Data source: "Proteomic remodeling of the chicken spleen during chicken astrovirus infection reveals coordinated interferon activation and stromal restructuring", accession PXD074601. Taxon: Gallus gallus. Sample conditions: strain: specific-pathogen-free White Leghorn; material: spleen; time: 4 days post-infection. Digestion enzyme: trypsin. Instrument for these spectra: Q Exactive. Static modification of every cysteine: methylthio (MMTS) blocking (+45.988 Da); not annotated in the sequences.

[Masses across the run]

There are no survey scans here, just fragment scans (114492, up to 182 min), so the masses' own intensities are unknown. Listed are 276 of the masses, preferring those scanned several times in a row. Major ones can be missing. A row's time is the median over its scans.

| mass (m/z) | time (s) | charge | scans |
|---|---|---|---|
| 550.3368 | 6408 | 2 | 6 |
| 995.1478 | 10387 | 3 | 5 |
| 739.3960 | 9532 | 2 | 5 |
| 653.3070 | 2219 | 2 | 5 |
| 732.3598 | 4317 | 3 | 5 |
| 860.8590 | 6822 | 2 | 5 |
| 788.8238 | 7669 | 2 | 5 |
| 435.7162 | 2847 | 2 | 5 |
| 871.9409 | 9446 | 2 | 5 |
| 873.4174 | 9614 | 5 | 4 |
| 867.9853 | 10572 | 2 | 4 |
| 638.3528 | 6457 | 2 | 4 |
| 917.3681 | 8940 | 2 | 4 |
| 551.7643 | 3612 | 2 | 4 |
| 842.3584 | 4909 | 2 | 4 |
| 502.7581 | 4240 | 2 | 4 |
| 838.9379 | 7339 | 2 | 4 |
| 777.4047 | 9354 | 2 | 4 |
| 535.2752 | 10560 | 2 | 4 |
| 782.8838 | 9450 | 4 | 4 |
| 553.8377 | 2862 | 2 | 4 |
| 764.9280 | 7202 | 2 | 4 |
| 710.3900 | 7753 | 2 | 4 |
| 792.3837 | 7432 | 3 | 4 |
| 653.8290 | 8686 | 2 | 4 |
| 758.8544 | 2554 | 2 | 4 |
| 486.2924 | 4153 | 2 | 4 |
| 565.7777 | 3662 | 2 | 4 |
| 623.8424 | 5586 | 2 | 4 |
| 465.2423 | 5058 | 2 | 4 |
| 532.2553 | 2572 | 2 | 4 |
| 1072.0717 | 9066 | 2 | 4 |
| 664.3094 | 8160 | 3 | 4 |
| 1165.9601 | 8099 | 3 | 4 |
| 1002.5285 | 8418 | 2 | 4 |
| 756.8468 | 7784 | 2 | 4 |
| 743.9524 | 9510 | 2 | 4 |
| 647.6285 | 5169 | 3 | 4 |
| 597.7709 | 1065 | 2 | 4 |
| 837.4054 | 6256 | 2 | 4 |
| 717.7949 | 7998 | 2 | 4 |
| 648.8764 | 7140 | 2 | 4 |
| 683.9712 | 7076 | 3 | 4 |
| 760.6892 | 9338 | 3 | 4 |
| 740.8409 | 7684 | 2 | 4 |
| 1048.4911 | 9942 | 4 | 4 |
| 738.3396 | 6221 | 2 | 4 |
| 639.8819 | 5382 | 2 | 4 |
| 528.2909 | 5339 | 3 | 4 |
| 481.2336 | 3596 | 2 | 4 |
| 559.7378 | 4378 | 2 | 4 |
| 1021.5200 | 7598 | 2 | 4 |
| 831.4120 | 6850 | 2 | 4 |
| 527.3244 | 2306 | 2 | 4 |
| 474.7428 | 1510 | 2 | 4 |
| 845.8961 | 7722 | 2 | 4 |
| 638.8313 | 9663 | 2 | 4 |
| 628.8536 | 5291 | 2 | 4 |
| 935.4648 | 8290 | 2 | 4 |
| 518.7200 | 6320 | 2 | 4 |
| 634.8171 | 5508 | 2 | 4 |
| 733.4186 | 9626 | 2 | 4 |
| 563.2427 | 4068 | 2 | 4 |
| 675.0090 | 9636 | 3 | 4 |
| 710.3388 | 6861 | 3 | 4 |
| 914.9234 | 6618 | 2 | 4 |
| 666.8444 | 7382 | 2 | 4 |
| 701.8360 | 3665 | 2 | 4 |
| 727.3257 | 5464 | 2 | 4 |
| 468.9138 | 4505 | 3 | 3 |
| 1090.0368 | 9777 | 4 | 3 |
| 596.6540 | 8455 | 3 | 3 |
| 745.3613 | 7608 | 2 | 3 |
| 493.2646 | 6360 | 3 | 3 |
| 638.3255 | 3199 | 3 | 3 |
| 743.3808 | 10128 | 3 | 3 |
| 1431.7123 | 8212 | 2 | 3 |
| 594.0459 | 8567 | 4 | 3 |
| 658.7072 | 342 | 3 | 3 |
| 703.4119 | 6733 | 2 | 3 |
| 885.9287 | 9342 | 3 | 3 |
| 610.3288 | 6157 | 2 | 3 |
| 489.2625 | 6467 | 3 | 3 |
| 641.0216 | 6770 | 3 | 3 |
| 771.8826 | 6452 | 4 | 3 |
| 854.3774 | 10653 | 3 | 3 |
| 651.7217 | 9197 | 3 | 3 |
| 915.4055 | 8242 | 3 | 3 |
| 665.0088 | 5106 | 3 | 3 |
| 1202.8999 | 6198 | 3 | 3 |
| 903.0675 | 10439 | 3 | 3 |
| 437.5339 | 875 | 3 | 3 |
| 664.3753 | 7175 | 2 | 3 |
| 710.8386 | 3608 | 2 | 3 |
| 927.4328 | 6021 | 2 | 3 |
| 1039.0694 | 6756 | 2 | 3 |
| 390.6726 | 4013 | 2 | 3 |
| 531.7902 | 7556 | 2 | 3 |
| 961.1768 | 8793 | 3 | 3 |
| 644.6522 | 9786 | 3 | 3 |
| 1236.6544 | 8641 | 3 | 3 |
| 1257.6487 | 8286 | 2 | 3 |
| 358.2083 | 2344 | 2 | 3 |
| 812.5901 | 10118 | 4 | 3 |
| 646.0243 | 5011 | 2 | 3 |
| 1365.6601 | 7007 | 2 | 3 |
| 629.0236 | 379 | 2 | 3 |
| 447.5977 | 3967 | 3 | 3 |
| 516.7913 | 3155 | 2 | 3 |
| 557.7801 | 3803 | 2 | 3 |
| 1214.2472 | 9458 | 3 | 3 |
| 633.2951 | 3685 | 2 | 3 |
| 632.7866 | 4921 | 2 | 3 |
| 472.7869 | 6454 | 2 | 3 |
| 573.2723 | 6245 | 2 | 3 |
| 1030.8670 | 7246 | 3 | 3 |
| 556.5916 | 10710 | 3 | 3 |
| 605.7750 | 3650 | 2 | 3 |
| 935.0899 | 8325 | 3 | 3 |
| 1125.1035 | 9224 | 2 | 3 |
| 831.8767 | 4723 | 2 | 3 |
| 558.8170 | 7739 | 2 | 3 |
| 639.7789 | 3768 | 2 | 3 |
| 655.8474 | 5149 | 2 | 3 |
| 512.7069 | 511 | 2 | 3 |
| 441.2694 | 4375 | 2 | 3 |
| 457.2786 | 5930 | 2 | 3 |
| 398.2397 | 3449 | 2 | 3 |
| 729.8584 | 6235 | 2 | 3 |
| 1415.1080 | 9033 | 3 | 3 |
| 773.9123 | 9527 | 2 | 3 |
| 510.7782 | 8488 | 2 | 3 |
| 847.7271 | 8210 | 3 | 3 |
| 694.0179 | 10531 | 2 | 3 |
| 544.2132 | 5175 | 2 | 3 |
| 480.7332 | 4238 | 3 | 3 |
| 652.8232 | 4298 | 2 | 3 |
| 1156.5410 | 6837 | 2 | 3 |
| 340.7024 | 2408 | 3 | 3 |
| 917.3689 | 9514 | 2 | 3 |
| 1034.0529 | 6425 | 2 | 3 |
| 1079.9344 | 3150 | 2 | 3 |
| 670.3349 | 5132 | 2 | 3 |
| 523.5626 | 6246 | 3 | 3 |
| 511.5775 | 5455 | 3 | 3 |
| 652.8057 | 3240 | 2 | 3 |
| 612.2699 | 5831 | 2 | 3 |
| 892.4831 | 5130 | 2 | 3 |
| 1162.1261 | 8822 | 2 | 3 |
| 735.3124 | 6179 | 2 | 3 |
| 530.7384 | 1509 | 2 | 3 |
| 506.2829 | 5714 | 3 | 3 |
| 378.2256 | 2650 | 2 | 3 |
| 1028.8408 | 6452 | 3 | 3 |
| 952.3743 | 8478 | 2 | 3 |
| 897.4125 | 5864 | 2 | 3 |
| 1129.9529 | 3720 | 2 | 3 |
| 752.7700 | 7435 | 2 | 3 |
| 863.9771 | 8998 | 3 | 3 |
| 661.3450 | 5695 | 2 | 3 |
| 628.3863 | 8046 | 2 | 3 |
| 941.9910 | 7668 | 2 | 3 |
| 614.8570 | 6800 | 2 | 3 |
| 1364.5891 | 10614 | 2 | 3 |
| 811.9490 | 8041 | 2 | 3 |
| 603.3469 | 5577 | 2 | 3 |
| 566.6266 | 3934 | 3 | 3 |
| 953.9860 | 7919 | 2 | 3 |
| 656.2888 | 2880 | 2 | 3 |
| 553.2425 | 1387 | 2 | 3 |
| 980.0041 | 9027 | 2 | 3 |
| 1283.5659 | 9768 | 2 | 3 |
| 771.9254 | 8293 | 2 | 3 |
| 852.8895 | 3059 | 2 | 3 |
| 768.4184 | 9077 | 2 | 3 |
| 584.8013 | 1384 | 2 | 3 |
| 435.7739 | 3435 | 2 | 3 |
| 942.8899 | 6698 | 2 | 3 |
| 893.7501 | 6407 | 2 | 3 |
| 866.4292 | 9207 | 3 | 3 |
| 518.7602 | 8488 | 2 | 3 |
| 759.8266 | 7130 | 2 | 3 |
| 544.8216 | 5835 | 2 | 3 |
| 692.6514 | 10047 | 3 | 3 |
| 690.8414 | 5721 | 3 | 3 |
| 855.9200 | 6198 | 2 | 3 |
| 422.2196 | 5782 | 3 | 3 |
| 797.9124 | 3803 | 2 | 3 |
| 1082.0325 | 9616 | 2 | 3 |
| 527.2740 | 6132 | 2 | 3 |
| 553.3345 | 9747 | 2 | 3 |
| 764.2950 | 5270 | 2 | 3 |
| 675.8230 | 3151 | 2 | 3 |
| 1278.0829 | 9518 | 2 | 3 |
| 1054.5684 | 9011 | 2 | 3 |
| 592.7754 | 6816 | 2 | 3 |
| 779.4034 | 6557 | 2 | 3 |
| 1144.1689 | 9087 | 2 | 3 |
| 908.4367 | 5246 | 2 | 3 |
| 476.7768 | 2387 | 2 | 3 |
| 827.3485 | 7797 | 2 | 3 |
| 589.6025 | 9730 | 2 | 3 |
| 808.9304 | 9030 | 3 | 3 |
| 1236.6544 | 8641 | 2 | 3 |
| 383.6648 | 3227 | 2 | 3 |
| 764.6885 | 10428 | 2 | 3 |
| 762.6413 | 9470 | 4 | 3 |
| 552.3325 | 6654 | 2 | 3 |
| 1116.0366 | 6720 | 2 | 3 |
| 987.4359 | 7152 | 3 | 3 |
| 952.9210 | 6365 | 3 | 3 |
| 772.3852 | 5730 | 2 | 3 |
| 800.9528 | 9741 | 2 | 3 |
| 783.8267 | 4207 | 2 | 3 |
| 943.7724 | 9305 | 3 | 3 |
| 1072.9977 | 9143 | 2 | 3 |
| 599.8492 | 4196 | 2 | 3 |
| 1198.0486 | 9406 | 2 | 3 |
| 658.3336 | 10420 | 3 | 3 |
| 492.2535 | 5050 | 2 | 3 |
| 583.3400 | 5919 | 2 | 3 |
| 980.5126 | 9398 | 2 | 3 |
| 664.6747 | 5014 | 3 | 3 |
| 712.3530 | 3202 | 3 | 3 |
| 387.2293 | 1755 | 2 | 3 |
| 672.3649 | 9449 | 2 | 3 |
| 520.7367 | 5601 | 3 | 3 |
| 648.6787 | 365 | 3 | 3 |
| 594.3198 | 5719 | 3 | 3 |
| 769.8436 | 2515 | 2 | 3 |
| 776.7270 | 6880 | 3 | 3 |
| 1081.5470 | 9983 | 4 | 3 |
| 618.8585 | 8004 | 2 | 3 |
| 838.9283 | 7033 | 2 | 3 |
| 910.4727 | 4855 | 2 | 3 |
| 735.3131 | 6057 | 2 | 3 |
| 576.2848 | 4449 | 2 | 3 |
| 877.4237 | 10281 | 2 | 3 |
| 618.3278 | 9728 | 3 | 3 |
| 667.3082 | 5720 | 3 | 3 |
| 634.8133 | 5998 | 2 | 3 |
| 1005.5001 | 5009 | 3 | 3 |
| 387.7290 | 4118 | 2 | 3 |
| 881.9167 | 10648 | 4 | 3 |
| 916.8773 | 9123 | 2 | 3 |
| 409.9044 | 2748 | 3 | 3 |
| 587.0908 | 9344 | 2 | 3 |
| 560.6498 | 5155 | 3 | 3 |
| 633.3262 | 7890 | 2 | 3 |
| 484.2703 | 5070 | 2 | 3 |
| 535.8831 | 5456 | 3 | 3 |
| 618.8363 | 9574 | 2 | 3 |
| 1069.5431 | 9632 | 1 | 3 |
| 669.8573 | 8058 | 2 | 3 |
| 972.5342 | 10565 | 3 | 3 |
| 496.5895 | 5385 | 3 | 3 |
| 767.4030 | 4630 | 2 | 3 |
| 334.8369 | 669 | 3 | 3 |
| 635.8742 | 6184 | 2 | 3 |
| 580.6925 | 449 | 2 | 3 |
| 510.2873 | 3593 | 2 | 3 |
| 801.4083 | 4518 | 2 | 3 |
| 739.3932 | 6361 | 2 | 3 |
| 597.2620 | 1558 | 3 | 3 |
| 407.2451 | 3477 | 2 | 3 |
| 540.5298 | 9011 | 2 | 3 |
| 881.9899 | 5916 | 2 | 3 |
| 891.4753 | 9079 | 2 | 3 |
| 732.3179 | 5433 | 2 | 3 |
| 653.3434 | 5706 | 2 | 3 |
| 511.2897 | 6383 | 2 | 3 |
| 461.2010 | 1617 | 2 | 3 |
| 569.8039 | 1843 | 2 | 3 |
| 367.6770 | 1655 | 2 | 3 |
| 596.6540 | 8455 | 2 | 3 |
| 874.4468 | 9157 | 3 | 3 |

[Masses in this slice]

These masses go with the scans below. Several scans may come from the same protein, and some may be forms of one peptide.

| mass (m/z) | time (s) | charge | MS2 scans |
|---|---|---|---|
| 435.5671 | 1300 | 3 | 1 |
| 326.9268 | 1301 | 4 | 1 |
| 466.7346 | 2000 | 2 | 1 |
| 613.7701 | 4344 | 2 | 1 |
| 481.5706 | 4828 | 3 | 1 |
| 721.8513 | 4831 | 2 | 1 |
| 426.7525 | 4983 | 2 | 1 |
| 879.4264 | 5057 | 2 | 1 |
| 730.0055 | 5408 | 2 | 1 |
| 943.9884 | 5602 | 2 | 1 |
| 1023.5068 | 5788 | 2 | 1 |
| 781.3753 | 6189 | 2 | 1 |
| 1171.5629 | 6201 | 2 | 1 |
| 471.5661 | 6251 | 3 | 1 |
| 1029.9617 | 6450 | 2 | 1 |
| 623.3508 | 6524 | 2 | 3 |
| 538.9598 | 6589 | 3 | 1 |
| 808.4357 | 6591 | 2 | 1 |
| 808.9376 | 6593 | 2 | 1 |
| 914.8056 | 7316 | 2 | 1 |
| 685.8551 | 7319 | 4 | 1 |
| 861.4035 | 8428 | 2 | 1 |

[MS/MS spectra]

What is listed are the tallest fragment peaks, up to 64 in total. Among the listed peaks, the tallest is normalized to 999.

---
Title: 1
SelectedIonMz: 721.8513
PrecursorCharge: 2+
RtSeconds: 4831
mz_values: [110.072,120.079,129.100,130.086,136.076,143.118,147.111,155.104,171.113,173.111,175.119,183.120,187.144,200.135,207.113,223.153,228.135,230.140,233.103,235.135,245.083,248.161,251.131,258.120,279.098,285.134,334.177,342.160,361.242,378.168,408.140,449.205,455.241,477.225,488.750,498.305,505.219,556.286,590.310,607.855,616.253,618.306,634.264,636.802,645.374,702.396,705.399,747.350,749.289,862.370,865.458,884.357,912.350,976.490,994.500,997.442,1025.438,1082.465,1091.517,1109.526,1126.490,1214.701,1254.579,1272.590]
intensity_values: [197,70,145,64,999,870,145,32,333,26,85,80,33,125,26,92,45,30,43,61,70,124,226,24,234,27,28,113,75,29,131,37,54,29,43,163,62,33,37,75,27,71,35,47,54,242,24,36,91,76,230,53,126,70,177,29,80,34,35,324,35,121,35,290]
Assignment: AVYDEYGFHITK
Estimated probability: 0.99
Other possibilities: -
Matched peaks: 136.076: imm. Y | 143.118: a2 | 171.113: b2 | 1109.526: y9 | 1272.590: y10 | 702.396: y6 | 279.098: internal YD | 865.458: y7 | 110.072: imm. H | 994.500: y8 | 498.305: y4 | 147.111: y1 | 408.140: internal YDE | 248.161: y2 | 342.160: internal GFH | 361.242: y3 | 976.490: y8-H2O | 120.079: imm. F | 130.086: y1-NH3 | 505.219: internal YGFH | 645.374: y5 | 455.241: internal GFHI | 636.802: y10++ | 488.750: y8-H2O++ | 449.205: b4 | 1254.579: y10-H2O | 1091.517: y9-H2O | 1082.465: b9 | 378.168: internal VYD | 334.177: b3 | 285.134: internal FH

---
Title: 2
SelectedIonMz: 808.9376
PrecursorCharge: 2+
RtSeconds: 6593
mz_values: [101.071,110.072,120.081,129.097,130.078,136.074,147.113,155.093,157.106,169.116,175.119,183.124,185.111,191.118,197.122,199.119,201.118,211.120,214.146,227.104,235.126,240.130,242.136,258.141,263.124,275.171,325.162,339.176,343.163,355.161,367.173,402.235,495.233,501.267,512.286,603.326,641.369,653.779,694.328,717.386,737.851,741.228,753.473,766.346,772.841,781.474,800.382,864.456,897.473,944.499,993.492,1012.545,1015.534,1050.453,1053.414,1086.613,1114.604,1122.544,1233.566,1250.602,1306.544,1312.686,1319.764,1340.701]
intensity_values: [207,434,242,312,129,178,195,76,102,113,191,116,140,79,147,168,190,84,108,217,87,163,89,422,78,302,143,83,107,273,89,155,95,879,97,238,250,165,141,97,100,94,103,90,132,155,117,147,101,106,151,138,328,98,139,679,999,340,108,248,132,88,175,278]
Assignment: AFDLRPPFAVPEQK via the M+2 peak
Estimated probability: 0.99
Other possibilities: -
Matched peaks: 1114.604: b10 | 501.267: y4 | 1086.613: a10 | 1015.534: b9 | 275.171: y2 | 1340.701: b12 | 355.161: internal PEQ | 641.369: y11++ | 120.081: imm. F | 603.326: b5 | 101.071: imm. Q | 147.113: y1 | 1012.545: y9 | 944.499: b8 | 512.286: internal PPFAV | 191.118: a2

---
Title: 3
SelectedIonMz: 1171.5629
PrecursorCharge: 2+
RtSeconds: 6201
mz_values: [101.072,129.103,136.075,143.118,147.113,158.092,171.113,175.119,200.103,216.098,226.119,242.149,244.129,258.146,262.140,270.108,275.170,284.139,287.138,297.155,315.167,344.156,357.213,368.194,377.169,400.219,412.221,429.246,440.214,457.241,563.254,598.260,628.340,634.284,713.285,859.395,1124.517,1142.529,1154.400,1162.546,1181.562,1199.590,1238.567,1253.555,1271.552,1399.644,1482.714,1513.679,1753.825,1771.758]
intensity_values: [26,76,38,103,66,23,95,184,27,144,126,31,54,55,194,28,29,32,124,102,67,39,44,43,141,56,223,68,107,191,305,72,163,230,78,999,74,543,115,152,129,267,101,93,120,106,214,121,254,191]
Assignment: GISQAIEENKEPWPQAWDDK via the M+1 peak
Estimated probability: 0.99
Other possibilities: -
Matched peaks: 859.395: y7 | 1142.529: y9 | 563.254: y4 | 1199.590: b11 | 634.284: y5 | 1482.714: b13 | 262.140: y2 | 457.241: b5 | 1162.546: prec-NH3++ | 216.098: internal SQ | 377.169: y3 | 1181.562: b11-H2O | 226.119: internal PQ | 1271.552: y10 | 440.214: b5-NH3 | 1399.644: y11 | 143.118: a2 | 297.155: internal PQA | 171.113: b2 | 1253.555: y10-H2O | 713.285: internal PQAWDD | 129.103: y1-H2O | 1124.517: y9-H2O | 598.260: internal PQAWD | 429.246: a5 | 147.113: y1 | 400.219: internal ISQA | 258.146: b3 | 244.129: y2-H2O | 368.194: b4-H2O | 284.139: internal PW | 200.103: internal QA | 101.072: imm. Q

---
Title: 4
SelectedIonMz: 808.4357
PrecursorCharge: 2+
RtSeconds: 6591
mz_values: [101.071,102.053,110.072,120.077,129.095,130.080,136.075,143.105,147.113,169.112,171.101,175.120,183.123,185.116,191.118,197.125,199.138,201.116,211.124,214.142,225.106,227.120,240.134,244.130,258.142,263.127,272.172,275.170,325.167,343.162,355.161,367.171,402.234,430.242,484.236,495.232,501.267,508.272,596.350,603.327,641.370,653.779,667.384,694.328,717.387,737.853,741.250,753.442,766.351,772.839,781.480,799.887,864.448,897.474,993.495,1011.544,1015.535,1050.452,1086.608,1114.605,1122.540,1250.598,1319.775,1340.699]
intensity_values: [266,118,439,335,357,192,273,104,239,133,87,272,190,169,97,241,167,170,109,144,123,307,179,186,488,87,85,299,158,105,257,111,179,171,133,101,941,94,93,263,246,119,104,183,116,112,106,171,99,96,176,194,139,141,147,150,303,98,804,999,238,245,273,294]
Assignment: AFDLRPPFAVPEQK via the M+1 peak
Estimated probability: 0.80
Other possibilities: something else (prob. 0.20)
Matched peaks: 1114.605: b10 | 501.267: y4 | 1086.608: a10 | 258.142: y2-NH3 | 1015.535: b9 | 275.170: y2 | 1340.699: b12 | 101.071: imm. Q | 603.327: b5 | 355.161: internal PEQ | 641.370: y11++ | 147.113: y1 | 484.236: y4-NH3 | 191.118: a2 | 508.272: b9++

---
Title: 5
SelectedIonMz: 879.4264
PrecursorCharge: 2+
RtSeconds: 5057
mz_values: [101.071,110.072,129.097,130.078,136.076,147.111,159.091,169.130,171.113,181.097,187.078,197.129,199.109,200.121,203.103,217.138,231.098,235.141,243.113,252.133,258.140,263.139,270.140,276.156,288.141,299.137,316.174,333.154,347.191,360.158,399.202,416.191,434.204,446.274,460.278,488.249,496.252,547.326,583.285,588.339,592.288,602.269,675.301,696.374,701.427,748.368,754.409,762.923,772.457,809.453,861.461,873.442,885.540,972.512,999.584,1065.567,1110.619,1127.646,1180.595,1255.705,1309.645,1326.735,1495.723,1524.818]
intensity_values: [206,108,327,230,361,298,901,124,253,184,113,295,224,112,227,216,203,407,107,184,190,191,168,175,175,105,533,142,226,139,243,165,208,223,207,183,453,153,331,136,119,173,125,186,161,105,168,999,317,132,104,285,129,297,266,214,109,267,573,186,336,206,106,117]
Assignment: VYWEN(+0.98)GAQIISPHDK
Estimated probability: 0.99
Other possibilities: -
Matched peaks: 159.091: imm. W | 1180.595: y11 | 496.252: y4 | 235.141: a2 | 136.076: imm. Y | 1309.645: y12 | 583.285: y5 | 147.111: y1 | 399.202: y3 | 1065.567: y10 | 101.071: imm. Q | 263.139: b2 | 696.374: y6 | 809.453: y7 | 110.072: imm. H | 1495.723: y13 | 748.368: y13++

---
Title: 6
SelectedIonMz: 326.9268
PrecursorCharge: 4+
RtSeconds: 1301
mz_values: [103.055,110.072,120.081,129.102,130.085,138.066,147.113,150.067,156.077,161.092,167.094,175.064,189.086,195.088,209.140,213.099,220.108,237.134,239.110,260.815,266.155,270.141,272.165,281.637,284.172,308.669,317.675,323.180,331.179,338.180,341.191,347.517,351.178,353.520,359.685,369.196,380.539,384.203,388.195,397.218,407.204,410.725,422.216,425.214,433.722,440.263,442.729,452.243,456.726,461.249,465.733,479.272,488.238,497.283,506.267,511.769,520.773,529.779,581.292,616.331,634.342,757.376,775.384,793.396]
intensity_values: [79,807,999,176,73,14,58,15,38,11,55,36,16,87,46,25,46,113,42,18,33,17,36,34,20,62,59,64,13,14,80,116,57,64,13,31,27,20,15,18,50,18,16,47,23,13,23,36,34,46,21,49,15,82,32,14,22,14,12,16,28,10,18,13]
Assignment: FVHTSVHGVGHK
Estimated probability: 0.99
Other possibilities: -
Matched peaks: 120.081: imm. F | 110.072: imm. H | 129.102: y1-H2O | 237.134: internal VH | 195.088: internal HG | 497.283: y5 | 341.191: y3 | 130.085: y1-NH3 | 353.520: y10+++ | 317.675: y6++ | 147.113: y1 | 351.178: internal HGVG | 167.094: internal HG-CO | 425.214: internal VHTS | 209.140: internal VH-CO | 461.249: y9++ | 452.243: y9-H2O++ | 634.342: y6 | 520.773: y10-H2O++ | 284.172: y2 | 384.203: b3 | 410.725: y8++ | 270.141: b7+++ | 189.086: internal TS | 529.779: y10++ | 338.180: internal VHT | 440.263: y4 | 161.092: internal TS-CO

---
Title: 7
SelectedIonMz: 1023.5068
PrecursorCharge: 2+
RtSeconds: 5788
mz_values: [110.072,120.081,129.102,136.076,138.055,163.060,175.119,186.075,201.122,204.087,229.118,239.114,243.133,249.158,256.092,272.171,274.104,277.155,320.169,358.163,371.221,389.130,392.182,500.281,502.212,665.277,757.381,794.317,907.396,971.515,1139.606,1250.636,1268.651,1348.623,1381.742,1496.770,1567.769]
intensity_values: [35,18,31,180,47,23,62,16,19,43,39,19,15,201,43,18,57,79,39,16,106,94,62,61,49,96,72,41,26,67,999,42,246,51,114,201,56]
Assignment: YIDSADLEPATLQEEPVR
Estimated probability: 0.99
Other possibilities: -
Matched peaks: 1139.606: y10 | 1268.651: y11 | 249.158: a2 | 1496.770: y13 | 136.076: imm. Y | 1381.742: y12 | 665.277: b6 | 389.130: internal DSAD | 277.155: b2 | 757.381: y6 | 971.515: y8 | 392.182: b3 | 175.119: y1 | 500.281: y4 | 274.104: internal DSA | 256.092: internal DSA-H2O | 1250.636: y11-H2O | 229.118: internal ID | 907.396: b8 | 201.122: internal ID-CO | 358.163: internal DLE | 243.133: internal LE

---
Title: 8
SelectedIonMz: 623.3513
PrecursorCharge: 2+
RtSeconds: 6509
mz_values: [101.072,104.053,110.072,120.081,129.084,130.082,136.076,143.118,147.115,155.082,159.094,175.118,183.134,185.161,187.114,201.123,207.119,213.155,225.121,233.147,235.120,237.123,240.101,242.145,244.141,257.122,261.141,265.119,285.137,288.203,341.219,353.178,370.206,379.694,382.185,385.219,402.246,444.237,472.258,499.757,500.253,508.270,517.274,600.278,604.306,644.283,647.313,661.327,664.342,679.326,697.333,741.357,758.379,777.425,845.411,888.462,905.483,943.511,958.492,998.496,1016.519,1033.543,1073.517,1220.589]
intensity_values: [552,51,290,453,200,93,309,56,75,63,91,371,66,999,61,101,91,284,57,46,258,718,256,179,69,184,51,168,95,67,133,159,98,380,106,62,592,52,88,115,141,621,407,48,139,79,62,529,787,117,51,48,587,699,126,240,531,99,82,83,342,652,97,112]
Assignment: VIQQLFDNLR
Estimated probability: 0.99
Other possibilities: -
Matched peaks: 664.342: y5 | 777.425: y6 | 1033.543: y8 | 508.270: y8-H2O++ | 402.246: y3 | 101.072: imm. Q | 905.483: y7 | 120.081: imm. F | 517.274: y4 | 175.118: y1 | 1016.519: y8-NH3 | 888.462: y7-NH3 | 257.122: internal QQ | 341.219: b3 | 370.206: internal IQQ | 958.492: b8 | 288.203: y2 | 647.313: y5-NH3 | 385.219: y3-NH3 | 444.237: y7-H2O++

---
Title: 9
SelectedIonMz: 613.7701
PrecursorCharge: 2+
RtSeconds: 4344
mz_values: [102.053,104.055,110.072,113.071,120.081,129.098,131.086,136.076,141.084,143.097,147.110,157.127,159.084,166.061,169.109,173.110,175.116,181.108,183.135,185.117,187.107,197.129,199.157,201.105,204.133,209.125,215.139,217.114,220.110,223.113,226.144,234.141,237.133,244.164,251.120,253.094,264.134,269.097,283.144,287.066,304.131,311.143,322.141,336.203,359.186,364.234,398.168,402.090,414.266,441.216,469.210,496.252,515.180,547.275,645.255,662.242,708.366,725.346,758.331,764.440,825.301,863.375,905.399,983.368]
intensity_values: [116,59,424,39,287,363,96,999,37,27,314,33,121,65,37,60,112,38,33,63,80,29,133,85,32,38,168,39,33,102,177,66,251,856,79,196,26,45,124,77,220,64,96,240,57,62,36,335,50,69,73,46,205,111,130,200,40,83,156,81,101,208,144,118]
Assignment: ASYFICHDPK
Estimated probability: 0.99
Other possibilities: -
Matched peaks: 136.076: imm. Y | 244.164: y2 | 110.072: imm. H | 402.090: internal CHD | 147.110: y1 | 120.081: imm. F | 304.131: b3-H2O | 253.094: internal HD | 758.331: y6 | 905.399: y7 | 645.255: y5 | 983.368: b8 | 322.141: b3 | 469.210: b4 | 359.186: y3 | 496.252: y4 | 398.168: internal SYF

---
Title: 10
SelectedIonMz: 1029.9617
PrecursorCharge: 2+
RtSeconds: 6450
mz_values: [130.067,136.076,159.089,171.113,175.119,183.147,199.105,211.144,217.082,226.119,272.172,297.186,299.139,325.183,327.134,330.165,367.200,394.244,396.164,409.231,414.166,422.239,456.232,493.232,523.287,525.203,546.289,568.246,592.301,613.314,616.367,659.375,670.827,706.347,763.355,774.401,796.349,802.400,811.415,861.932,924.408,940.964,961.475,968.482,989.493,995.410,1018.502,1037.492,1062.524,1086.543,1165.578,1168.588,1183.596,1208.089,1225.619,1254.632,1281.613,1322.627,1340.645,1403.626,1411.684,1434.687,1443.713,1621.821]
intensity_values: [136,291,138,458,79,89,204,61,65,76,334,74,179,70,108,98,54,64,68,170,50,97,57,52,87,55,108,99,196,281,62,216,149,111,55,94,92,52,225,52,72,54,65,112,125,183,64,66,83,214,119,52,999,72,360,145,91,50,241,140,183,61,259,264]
Assignment: YYSELCAPPGNSDVEQLK
Estimated probability: 0.90
Other possibilities: -
Matched peaks: 1183.596: y11 | 136.076: imm. Y | 1086.543: y10 | 592.301: y11++ | 299.139: a2 | 1254.632: y12 | 1403.626: y13 | 989.493: y9 | 1165.578: y11-H2O | 327.134: b2 | 330.165: internal SEL | 616.367: y5 | 525.203: b4-H2O | 493.232: internal YSEL | 414.166: b3

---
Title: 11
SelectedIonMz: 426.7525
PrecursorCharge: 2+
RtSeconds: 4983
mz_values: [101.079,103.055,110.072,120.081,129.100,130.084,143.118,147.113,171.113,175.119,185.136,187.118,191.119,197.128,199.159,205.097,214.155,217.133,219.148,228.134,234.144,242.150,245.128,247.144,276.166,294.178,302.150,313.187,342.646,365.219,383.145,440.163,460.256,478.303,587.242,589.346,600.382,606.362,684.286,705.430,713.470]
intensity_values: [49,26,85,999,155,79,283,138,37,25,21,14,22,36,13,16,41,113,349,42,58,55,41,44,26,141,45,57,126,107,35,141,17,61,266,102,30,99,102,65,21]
Assignment: FVQLAFK
Estimated probability: 0.99
Other possibilities: -
Matched peaks: 120.081: imm. F | 219.148: a2 | 294.178: y2 | 147.113: y1 | 365.219: y3 | 606.362: y5 | 705.430: y6 | 478.303: y4 | 313.187: internal QLA | 242.150: internal QL | 247.144: b2 | 228.134: internal VQ | 214.155: internal QL-CO | 460.256: internal QLAF

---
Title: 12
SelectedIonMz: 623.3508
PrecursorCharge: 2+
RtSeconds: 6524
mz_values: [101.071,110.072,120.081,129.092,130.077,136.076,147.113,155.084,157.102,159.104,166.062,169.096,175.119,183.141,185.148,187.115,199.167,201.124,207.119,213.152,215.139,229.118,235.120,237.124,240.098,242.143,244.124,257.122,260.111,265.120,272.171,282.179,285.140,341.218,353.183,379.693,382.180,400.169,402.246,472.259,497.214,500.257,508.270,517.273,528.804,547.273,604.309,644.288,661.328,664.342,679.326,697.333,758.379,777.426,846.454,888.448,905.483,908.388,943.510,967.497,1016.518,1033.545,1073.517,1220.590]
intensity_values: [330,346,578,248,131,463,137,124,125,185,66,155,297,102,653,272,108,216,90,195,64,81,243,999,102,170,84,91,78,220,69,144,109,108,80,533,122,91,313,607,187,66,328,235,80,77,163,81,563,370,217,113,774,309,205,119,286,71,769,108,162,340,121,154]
The same precursor as scan 8 and at about the same time. Recurring here: scan 8's b3, y1, y3, y4, y5, y6, y7 and y8.
Assignment: VIQQLFDNLR
Estimated probability: 0.99
Other possibilities: -
Matched peaks: 120.081: imm. F | 664.342: y5 | 1033.545: y8 | 101.071: imm. Q | 508.270: y8-H2O++ | 402.246: y3 | 777.426: y6 | 175.119: y1 | 905.483: y7 | 517.273: y4 | 1016.518: y8-NH3 | 341.218: b3

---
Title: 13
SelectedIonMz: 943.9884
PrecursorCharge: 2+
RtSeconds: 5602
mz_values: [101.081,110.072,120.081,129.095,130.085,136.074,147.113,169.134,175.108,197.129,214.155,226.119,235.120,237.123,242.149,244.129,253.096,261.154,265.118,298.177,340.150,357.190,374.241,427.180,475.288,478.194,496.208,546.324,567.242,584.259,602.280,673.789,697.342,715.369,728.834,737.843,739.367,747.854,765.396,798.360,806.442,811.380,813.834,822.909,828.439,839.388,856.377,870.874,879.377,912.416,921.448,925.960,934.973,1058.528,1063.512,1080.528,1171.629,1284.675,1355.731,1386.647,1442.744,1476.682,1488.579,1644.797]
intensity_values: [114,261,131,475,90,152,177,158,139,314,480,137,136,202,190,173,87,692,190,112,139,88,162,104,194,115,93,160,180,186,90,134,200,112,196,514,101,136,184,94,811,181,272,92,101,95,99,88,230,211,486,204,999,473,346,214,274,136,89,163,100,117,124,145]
Assignment: QIDSSALLHDPYATINK via the M+1 peak
Estimated probability: 0.99
Other possibilities: -
Matched peaks: 934.973: prec-NH3++ | 806.442: y7 | 261.154: y2 | 214.155: a2 | 1058.528: y9 | 1063.512: b10-NH3 | 1171.629: y10 | 110.072: imm. H | 1080.528: b10 | 697.342: b7-H2O | 475.288: y4 | 242.149: b2 | 584.259: b6-H2O | 765.396: y14++ | 147.113: y1 | 244.129: y2-NH3 | 374.241: y3 | 546.324: y5 | 136.074: imm. Y | 1644.797: y15 | 340.150: b3-NH3 | 747.854: b14-H2O++ | 1284.675: y11 | 715.369: b7 | 427.180: b4-NH3 | 828.439: b8 | 1442.744: y13 | 822.909: y15++ | 602.280: b6 | 130.085: y1-NH3 | 1355.731: y12

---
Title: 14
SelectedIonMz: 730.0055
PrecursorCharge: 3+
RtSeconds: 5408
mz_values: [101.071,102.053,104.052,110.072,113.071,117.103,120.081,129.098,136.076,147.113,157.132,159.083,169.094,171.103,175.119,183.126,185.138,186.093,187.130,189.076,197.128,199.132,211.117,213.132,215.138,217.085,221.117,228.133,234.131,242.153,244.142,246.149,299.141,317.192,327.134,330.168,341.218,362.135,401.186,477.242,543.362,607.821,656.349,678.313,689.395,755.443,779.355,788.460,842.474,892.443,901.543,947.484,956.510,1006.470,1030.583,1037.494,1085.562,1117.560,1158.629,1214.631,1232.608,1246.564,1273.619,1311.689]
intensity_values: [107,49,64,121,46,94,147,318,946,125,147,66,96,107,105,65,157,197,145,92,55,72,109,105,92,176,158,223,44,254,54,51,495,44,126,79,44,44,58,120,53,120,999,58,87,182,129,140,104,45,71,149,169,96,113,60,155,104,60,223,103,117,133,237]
Assignment: YYSELCAPPGNSDVEQLKK via the M+1 peak
Estimated probability: 0.60
Other possibilities: something else (prob. 0.40)
Matched peaks: 656.349: y12++ | 136.076: imm. Y | 299.141: a2 | 1311.689: y12 | 1214.631: y11 | 327.134: b2 | 147.113: y1 | 607.821: y11++ | 101.071: imm. Q | 330.168: internal SEL

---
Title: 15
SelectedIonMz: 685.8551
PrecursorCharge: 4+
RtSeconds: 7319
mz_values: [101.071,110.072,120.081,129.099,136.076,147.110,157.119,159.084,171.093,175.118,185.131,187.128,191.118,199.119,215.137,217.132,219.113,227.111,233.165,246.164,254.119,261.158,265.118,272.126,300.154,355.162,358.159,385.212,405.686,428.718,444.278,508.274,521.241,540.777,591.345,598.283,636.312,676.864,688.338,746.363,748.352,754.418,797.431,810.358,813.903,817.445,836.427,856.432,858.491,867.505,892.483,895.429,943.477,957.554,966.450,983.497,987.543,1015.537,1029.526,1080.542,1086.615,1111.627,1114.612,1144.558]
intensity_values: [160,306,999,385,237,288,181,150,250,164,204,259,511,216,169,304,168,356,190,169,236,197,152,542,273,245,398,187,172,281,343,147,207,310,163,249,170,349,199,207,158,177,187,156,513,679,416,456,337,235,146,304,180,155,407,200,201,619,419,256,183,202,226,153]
Assignment: AFDLRPPFAVPEQKDPDPEFPTVK
Estimated probability: 0.90
Other possibilities: -
Matched peaks: 120.081: imm. F | 817.445: y7 | 1015.537: b9 | 813.903: y14++ | 191.118: a2 | 856.432: b15++ | 1029.526: y9 | 444.278: y4 | 147.110: y1 | 598.283: internal PEQKD | 355.162: internal PEQ | 1114.612: b10 | 987.543: a9 | 797.431: b7 | 1086.615: a10 | 219.113: b2 | 591.345: y5 | 101.071: imm. Q | 1144.558: y10 | 508.274: b9++

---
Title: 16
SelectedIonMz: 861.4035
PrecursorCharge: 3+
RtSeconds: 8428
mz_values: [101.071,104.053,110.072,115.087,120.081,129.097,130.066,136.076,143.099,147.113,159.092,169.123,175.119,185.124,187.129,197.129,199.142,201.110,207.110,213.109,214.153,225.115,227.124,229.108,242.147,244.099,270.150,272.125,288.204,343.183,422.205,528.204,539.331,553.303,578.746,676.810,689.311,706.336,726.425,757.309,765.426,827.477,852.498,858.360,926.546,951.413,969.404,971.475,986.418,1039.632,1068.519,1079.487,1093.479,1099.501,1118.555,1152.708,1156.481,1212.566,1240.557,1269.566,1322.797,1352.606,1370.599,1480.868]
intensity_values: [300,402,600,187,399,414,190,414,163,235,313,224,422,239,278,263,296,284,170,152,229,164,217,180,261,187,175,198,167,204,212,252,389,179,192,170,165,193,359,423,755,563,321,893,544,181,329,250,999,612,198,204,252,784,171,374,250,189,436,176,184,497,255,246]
Assignment: AAMGAGISHMNDLTIIQTTQGFCR
Estimated probability: 0.90
Other possibilities: -
Matched peaks: 986.418: y8 | 858.360: y7 | 1099.501: y9 | 110.072: imm. H | 1352.606: b14-H2O | 757.309: y6 | 175.119: y1 | 104.053: imm. M | 120.081: imm. F | 969.404: y8-NH3 | 101.071: imm. Q | 242.147: internal AGI | 1370.599: b14 | 528.204: y4 | 1156.481: b12 | 578.746: b12++ | 1212.566: y10 | 115.087: a2 | 1269.566: b13 | 676.810: b14-H2O++

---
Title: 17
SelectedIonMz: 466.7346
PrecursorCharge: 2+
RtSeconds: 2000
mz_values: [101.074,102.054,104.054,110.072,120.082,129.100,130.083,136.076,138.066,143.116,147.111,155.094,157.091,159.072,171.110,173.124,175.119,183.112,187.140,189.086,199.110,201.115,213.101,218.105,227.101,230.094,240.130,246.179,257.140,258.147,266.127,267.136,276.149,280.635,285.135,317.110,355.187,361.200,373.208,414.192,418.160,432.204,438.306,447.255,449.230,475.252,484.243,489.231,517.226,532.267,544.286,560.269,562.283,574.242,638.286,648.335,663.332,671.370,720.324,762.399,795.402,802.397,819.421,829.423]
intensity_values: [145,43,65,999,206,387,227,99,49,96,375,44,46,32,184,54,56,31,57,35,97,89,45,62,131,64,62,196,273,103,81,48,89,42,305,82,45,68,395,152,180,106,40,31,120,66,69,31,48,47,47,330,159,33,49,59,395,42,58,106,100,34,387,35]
Assignment: HFFQPEK
Estimated probability: 0.99
Other possibilities: -
Matched peaks: 110.072: imm. H | 373.208: y3 | 147.111: y1 | 285.135: b2 | 257.140: a2 | 120.082: imm. F | 414.192: b3-H2O | 227.101: internal PE | 432.204: b3 | 258.147: y2-H2O | 795.402: y6 | 199.110: internal PE-CO | 484.243: y4-NH3 | 648.335: y5 | 102.054: imm. E | 280.635: b4++
Likely interfering peptide: LGVTSNDVK [z=2] - 475.252: y4 | 562.283: y5 | 663.332: y6 | 762.399: y7 | 819.421: y8

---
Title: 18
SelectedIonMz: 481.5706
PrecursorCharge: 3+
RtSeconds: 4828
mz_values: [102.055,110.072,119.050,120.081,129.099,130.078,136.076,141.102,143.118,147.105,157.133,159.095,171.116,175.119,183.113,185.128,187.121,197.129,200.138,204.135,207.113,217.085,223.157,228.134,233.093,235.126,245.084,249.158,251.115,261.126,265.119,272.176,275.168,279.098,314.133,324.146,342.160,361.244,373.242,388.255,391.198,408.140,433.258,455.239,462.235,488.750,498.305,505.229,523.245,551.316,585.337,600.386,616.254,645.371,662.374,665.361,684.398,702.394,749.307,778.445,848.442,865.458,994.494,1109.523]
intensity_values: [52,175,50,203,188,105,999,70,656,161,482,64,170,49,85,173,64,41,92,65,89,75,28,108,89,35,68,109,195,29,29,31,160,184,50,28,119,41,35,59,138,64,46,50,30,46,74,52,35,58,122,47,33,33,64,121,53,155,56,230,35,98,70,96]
The same neutral mass as scan 1, in a different charge state and at about the same time. The peaks in common include scan 1's b2, y3, y4, y5, y6, y7, y8 and y9.
Assignment: AVYDEYGFHITK
Estimated probability: 0.99
Other possibilities: -
Matched peaks: 136.076: imm. Y | 143.118: a2 | 120.081: imm. F | 110.072: imm. H | 171.116: b2 | 702.394: y6 | 865.458: y7 | 1109.523: y9 | 498.305: y4 | 994.494: y8 | 408.140: internal YDE | 102.055: imm. E | 455.239: internal GFHI | 488.750: y8-H2O++ | 361.244: y3 | 848.442: y7-NH3 | 645.371: y5
Likely interfering peptide: AILNYIAGK [z=2] - 185.128: b2 | 204.135: y2 | 388.255: y4 | 551.316: y5 | 665.361: y6 | 778.445: y7

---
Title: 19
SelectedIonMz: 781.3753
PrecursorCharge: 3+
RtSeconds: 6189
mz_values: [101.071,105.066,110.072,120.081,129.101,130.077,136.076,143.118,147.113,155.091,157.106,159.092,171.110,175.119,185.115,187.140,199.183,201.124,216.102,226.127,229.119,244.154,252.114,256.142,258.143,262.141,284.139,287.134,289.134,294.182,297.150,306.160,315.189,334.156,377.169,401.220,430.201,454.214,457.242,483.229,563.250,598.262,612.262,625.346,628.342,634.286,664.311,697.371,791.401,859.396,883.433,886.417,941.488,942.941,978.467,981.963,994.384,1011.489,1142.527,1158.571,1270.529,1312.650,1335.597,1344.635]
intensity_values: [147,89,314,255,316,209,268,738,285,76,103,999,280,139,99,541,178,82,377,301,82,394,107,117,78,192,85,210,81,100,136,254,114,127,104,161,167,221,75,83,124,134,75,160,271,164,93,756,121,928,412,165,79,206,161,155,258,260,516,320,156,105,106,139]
Assignment: GISQAIEENKEPWPQAWDDK via the M+1 peak
Estimated probability: 0.99
Other possibilities: -
Matched peaks: 159.092: imm. W | 859.396: y7 | 143.118: a2 | 1142.527: y9 | 129.101: y1-H2O | 147.113: y1 | 171.110: b2 | 287.134: internal SQA | 942.941: y15++ | 262.141: y2 | 430.201: y7++ | 886.417: y14++ | 634.286: y5 | 978.467: y16++ | 101.071: imm. Q | 598.262: internal PQAWD | 563.250: y4 | 377.169: y3 | 258.143: b3 | 457.242: b5

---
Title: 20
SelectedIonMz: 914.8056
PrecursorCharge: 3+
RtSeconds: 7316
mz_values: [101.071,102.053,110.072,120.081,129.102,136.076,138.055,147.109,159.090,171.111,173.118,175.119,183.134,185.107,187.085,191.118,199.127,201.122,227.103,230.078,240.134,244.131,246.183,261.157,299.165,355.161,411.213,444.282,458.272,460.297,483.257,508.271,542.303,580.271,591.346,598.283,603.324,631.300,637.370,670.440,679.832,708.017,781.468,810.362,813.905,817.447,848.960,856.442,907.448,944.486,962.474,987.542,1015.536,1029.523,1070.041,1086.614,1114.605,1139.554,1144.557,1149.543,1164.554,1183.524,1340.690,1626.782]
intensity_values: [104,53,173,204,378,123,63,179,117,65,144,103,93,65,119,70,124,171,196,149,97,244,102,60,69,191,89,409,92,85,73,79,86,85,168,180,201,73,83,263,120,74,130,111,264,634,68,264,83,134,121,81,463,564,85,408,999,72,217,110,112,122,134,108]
Assignment: AFDLRPPFAVPEQKDPDPEFPTVK via the M+2 peak
Estimated probability: 0.90
Other possibilities: -
Matched peaks: 1114.605: b10 | 817.447: y7 | 1029.523: y9 | 1015.536: b9 | 444.282: y4 | 1086.614: a10 | 129.102: y1-H2O | 813.905: y14++ | 856.442: b15++ | 244.131: internal KD | 1144.557: y10 | 120.081: imm. F | 603.324: b5 | 227.103: internal PE | 355.161: internal PEQ | 598.283: internal PEQKD | 201.122: internal TV | 591.346: y5 | 1340.690: b12 | 944.486: b8 | 962.474: b17++ | 1626.782: y14 | 101.071: imm. Q | 246.183: y2 | 987.542: a9 | 508.271: b9++ | 483.257: internal PEQK | 191.118: a2 | 171.111: internal AV

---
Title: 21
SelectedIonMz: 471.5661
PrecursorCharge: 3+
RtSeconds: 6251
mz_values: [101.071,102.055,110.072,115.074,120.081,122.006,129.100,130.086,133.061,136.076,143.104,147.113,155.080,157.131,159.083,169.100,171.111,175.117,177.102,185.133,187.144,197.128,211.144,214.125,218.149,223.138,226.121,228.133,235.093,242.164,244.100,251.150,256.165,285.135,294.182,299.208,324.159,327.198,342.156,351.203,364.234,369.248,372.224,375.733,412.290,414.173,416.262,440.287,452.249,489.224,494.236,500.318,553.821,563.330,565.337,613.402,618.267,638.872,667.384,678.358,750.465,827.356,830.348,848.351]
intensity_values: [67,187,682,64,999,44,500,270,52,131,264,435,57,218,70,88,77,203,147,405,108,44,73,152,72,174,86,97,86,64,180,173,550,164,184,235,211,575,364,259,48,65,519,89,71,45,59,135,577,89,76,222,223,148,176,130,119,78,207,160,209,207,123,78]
Assignment: GFHFEETLTGFK
Estimated probability: 0.99
Other possibilities: -
Matched peaks: 120.081: imm. F | 110.072: imm. H | 452.249: y4 | 147.113: y1 | 342.156: b3 | 130.086: y1-NH3 | 351.203: y3 | 102.055: imm. E | 294.182: y2 | 565.337: y5 | 177.102: a2 | 830.348: b7-H2O | 618.267: b5 | 489.224: b4 | 848.351: b7

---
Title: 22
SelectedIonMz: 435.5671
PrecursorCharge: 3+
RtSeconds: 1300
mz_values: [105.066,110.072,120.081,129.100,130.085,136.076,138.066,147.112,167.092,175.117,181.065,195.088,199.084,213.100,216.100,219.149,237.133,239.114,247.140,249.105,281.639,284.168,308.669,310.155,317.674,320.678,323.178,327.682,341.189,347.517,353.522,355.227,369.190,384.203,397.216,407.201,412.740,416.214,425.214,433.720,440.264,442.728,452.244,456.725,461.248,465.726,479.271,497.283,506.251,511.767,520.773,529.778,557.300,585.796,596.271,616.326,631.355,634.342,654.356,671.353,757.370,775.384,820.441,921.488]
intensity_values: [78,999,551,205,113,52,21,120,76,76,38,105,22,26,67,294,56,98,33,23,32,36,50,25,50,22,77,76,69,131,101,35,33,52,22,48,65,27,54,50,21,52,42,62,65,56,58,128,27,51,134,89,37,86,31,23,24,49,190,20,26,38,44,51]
Same neutral mass as scan 6, at another charge and at about the same time. The peaks in common include that scan's y3, y4, y5, y6, y6++, y9++, y10++ and y10+++.
Assignment: FVHTSVHGVGHK
Estimated probability: 0.99
Other possibilities: -
Matched peaks: 110.072: imm. H | 120.081: imm. F | 219.149: a2 | 520.773: y10-H2O++ | 497.283: y5 | 147.112: y1 | 130.085: y1-NH3 | 195.088: internal HG | 353.522: y10+++ | 239.114: internal HT | 529.778: y10++ | 167.092: internal HG-CO | 341.189: y3 | 461.248: y9++ | 237.133: internal VH | 425.214: internal VHTS | 384.203: b3 | 921.488: y9 | 317.674: y6++ | 634.342: y6 | 820.441: y8 | 452.244: y9-H2O++ | 284.168: y2 | 440.264: y4 | 671.353: b6

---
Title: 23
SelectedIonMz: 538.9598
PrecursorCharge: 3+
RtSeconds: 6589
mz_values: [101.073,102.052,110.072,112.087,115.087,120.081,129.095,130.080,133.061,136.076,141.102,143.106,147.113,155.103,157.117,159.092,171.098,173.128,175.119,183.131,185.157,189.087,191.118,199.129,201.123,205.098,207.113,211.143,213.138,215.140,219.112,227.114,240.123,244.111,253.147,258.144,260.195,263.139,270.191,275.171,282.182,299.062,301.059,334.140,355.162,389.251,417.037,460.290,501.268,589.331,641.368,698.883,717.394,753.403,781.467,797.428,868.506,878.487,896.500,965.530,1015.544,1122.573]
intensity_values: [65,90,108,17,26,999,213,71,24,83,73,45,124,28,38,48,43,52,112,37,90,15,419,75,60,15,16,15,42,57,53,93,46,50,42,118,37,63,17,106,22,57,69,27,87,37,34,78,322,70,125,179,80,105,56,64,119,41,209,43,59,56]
Compared with scan 15, the neutral mass is about 1125.53 Da lighter. Recurring here: scan 15's b2, b7, b9 and y1.
Assignment: AFDLRPPFAVPEQK
Estimated probability: 0.99
Other possibilities: -
Matched peaks: 120.081: imm. F | 191.118: a2 | 501.268: y4 | 698.883: y12++ | 641.368: y11++ | 147.113: y1 | 258.144: y2-NH3 | 275.171: y2 | 355.162: internal PEQ | 797.428: b7 | 1015.544: b9 | 219.112: b2 | 334.140: b3 | 270.191: internal LR | 112.087: imm. R-NH3

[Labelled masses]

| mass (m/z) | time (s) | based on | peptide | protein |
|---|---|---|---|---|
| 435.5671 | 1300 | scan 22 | FVHTSVHGVGHK | Phosphoglucomutase-2 (Q5ZHU2) |
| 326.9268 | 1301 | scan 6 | FVHTSVHGVGHK | Phosphoglucomutase-2 (Q5ZHU2) |
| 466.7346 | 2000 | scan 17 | HFFQPEK | Phosphoglucomutase-2 (Q5ZHU2) |
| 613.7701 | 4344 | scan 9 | ASYFICHDPK | Phosphoglucomutase-2 (Q5ZHU2) |
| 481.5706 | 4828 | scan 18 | AVYDEYGFHITK | Phosphoglucomutase-2 (Q5ZHU2) |
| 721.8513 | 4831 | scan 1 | AVYDEYGFHITK | Phosphoglucomutase-2 (Q5ZHU2) |
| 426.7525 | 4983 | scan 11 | FVQLAFK | Phosphoglucomutase-2 (Q5ZHU2) |
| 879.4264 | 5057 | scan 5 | VYWEN(+0.98)GAQIISPHDK | Phosphoglucomutase-2 (Q5ZHU2) |
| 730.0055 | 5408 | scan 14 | YYSELCAPPGNSDVEQLKK via the M+1 peak (uncertain) | Phosphoglucomutase-2 (Q5ZHU2), if the peptide is right |
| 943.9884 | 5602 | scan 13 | QIDSSALLHDPYATINK via the M+1 peak | Phosphoglucomutase-2 (Q5ZHU2) |
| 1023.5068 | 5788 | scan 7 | YIDSADLEPATLQEEPVR | CTPS1 |
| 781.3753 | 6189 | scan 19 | GISQAIEENKEPWPQAWDDK via the M+1 peak | Phosphoglucomutase-2 (Q5ZHU2) |
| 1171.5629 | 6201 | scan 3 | GISQAIEENKEPWPQAWDDK via the M+1 peak | Phosphoglucomutase-2 (Q5ZHU2) |
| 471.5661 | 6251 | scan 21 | GFHFEETLTGFK | Phosphoglucomutase-2 (Q5ZHU2) |
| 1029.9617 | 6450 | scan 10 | YYSELCAPPGNSDVEQLK | Phosphoglucomutase-2 (Q5ZHU2) |
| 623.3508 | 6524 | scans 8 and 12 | VIQQLFDNLR | Phosphoglucomutase-2 (Q5ZHU2) |
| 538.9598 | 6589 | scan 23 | AFDLRPPFAVPEQK | Phosphoglucomutase-2 (Q5ZHU2) |
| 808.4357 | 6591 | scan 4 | AFDLRPPFAVPEQK via the M+1 peak (uncertain) | Phosphoglucomutase-2 (Q5ZHU2), if the peptide is right |
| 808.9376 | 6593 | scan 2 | AFDLRPPFAVPEQK via the M+2 peak | Phosphoglucomutase-2 (Q5ZHU2) |
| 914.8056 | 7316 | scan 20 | AFDLRPPFAVPEQKDPDPEFPTVK via the M+2 peak | Phosphoglucomutase-2 (Q5ZHU2) |
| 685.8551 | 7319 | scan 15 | AFDLRPPFAVPEQKDPDPEFPTVK | Phosphoglucomutase-2 (Q5ZHU2) |
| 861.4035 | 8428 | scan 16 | AAMGAGISHMNDLTIIQTTQGFCR | Phosphoglucomutase-2 (Q5ZHU2) |

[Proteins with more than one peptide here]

- Scans 1, 2, 3, 5, 6, 8, 9, 10, 11, 12, 13, 15, 16, 17, 18, 19, 20, 21, 22 and 23: 14 peptides of Phosphoglucomutase-2 (RCJMB04_33e1, Q5ZHU2). These scans cover residues 61-84, 173-224, 247-289, 389-400, 464-495, 565-582 and 595-601 of its 609 residues. Scans 4 and 14 may belong here too.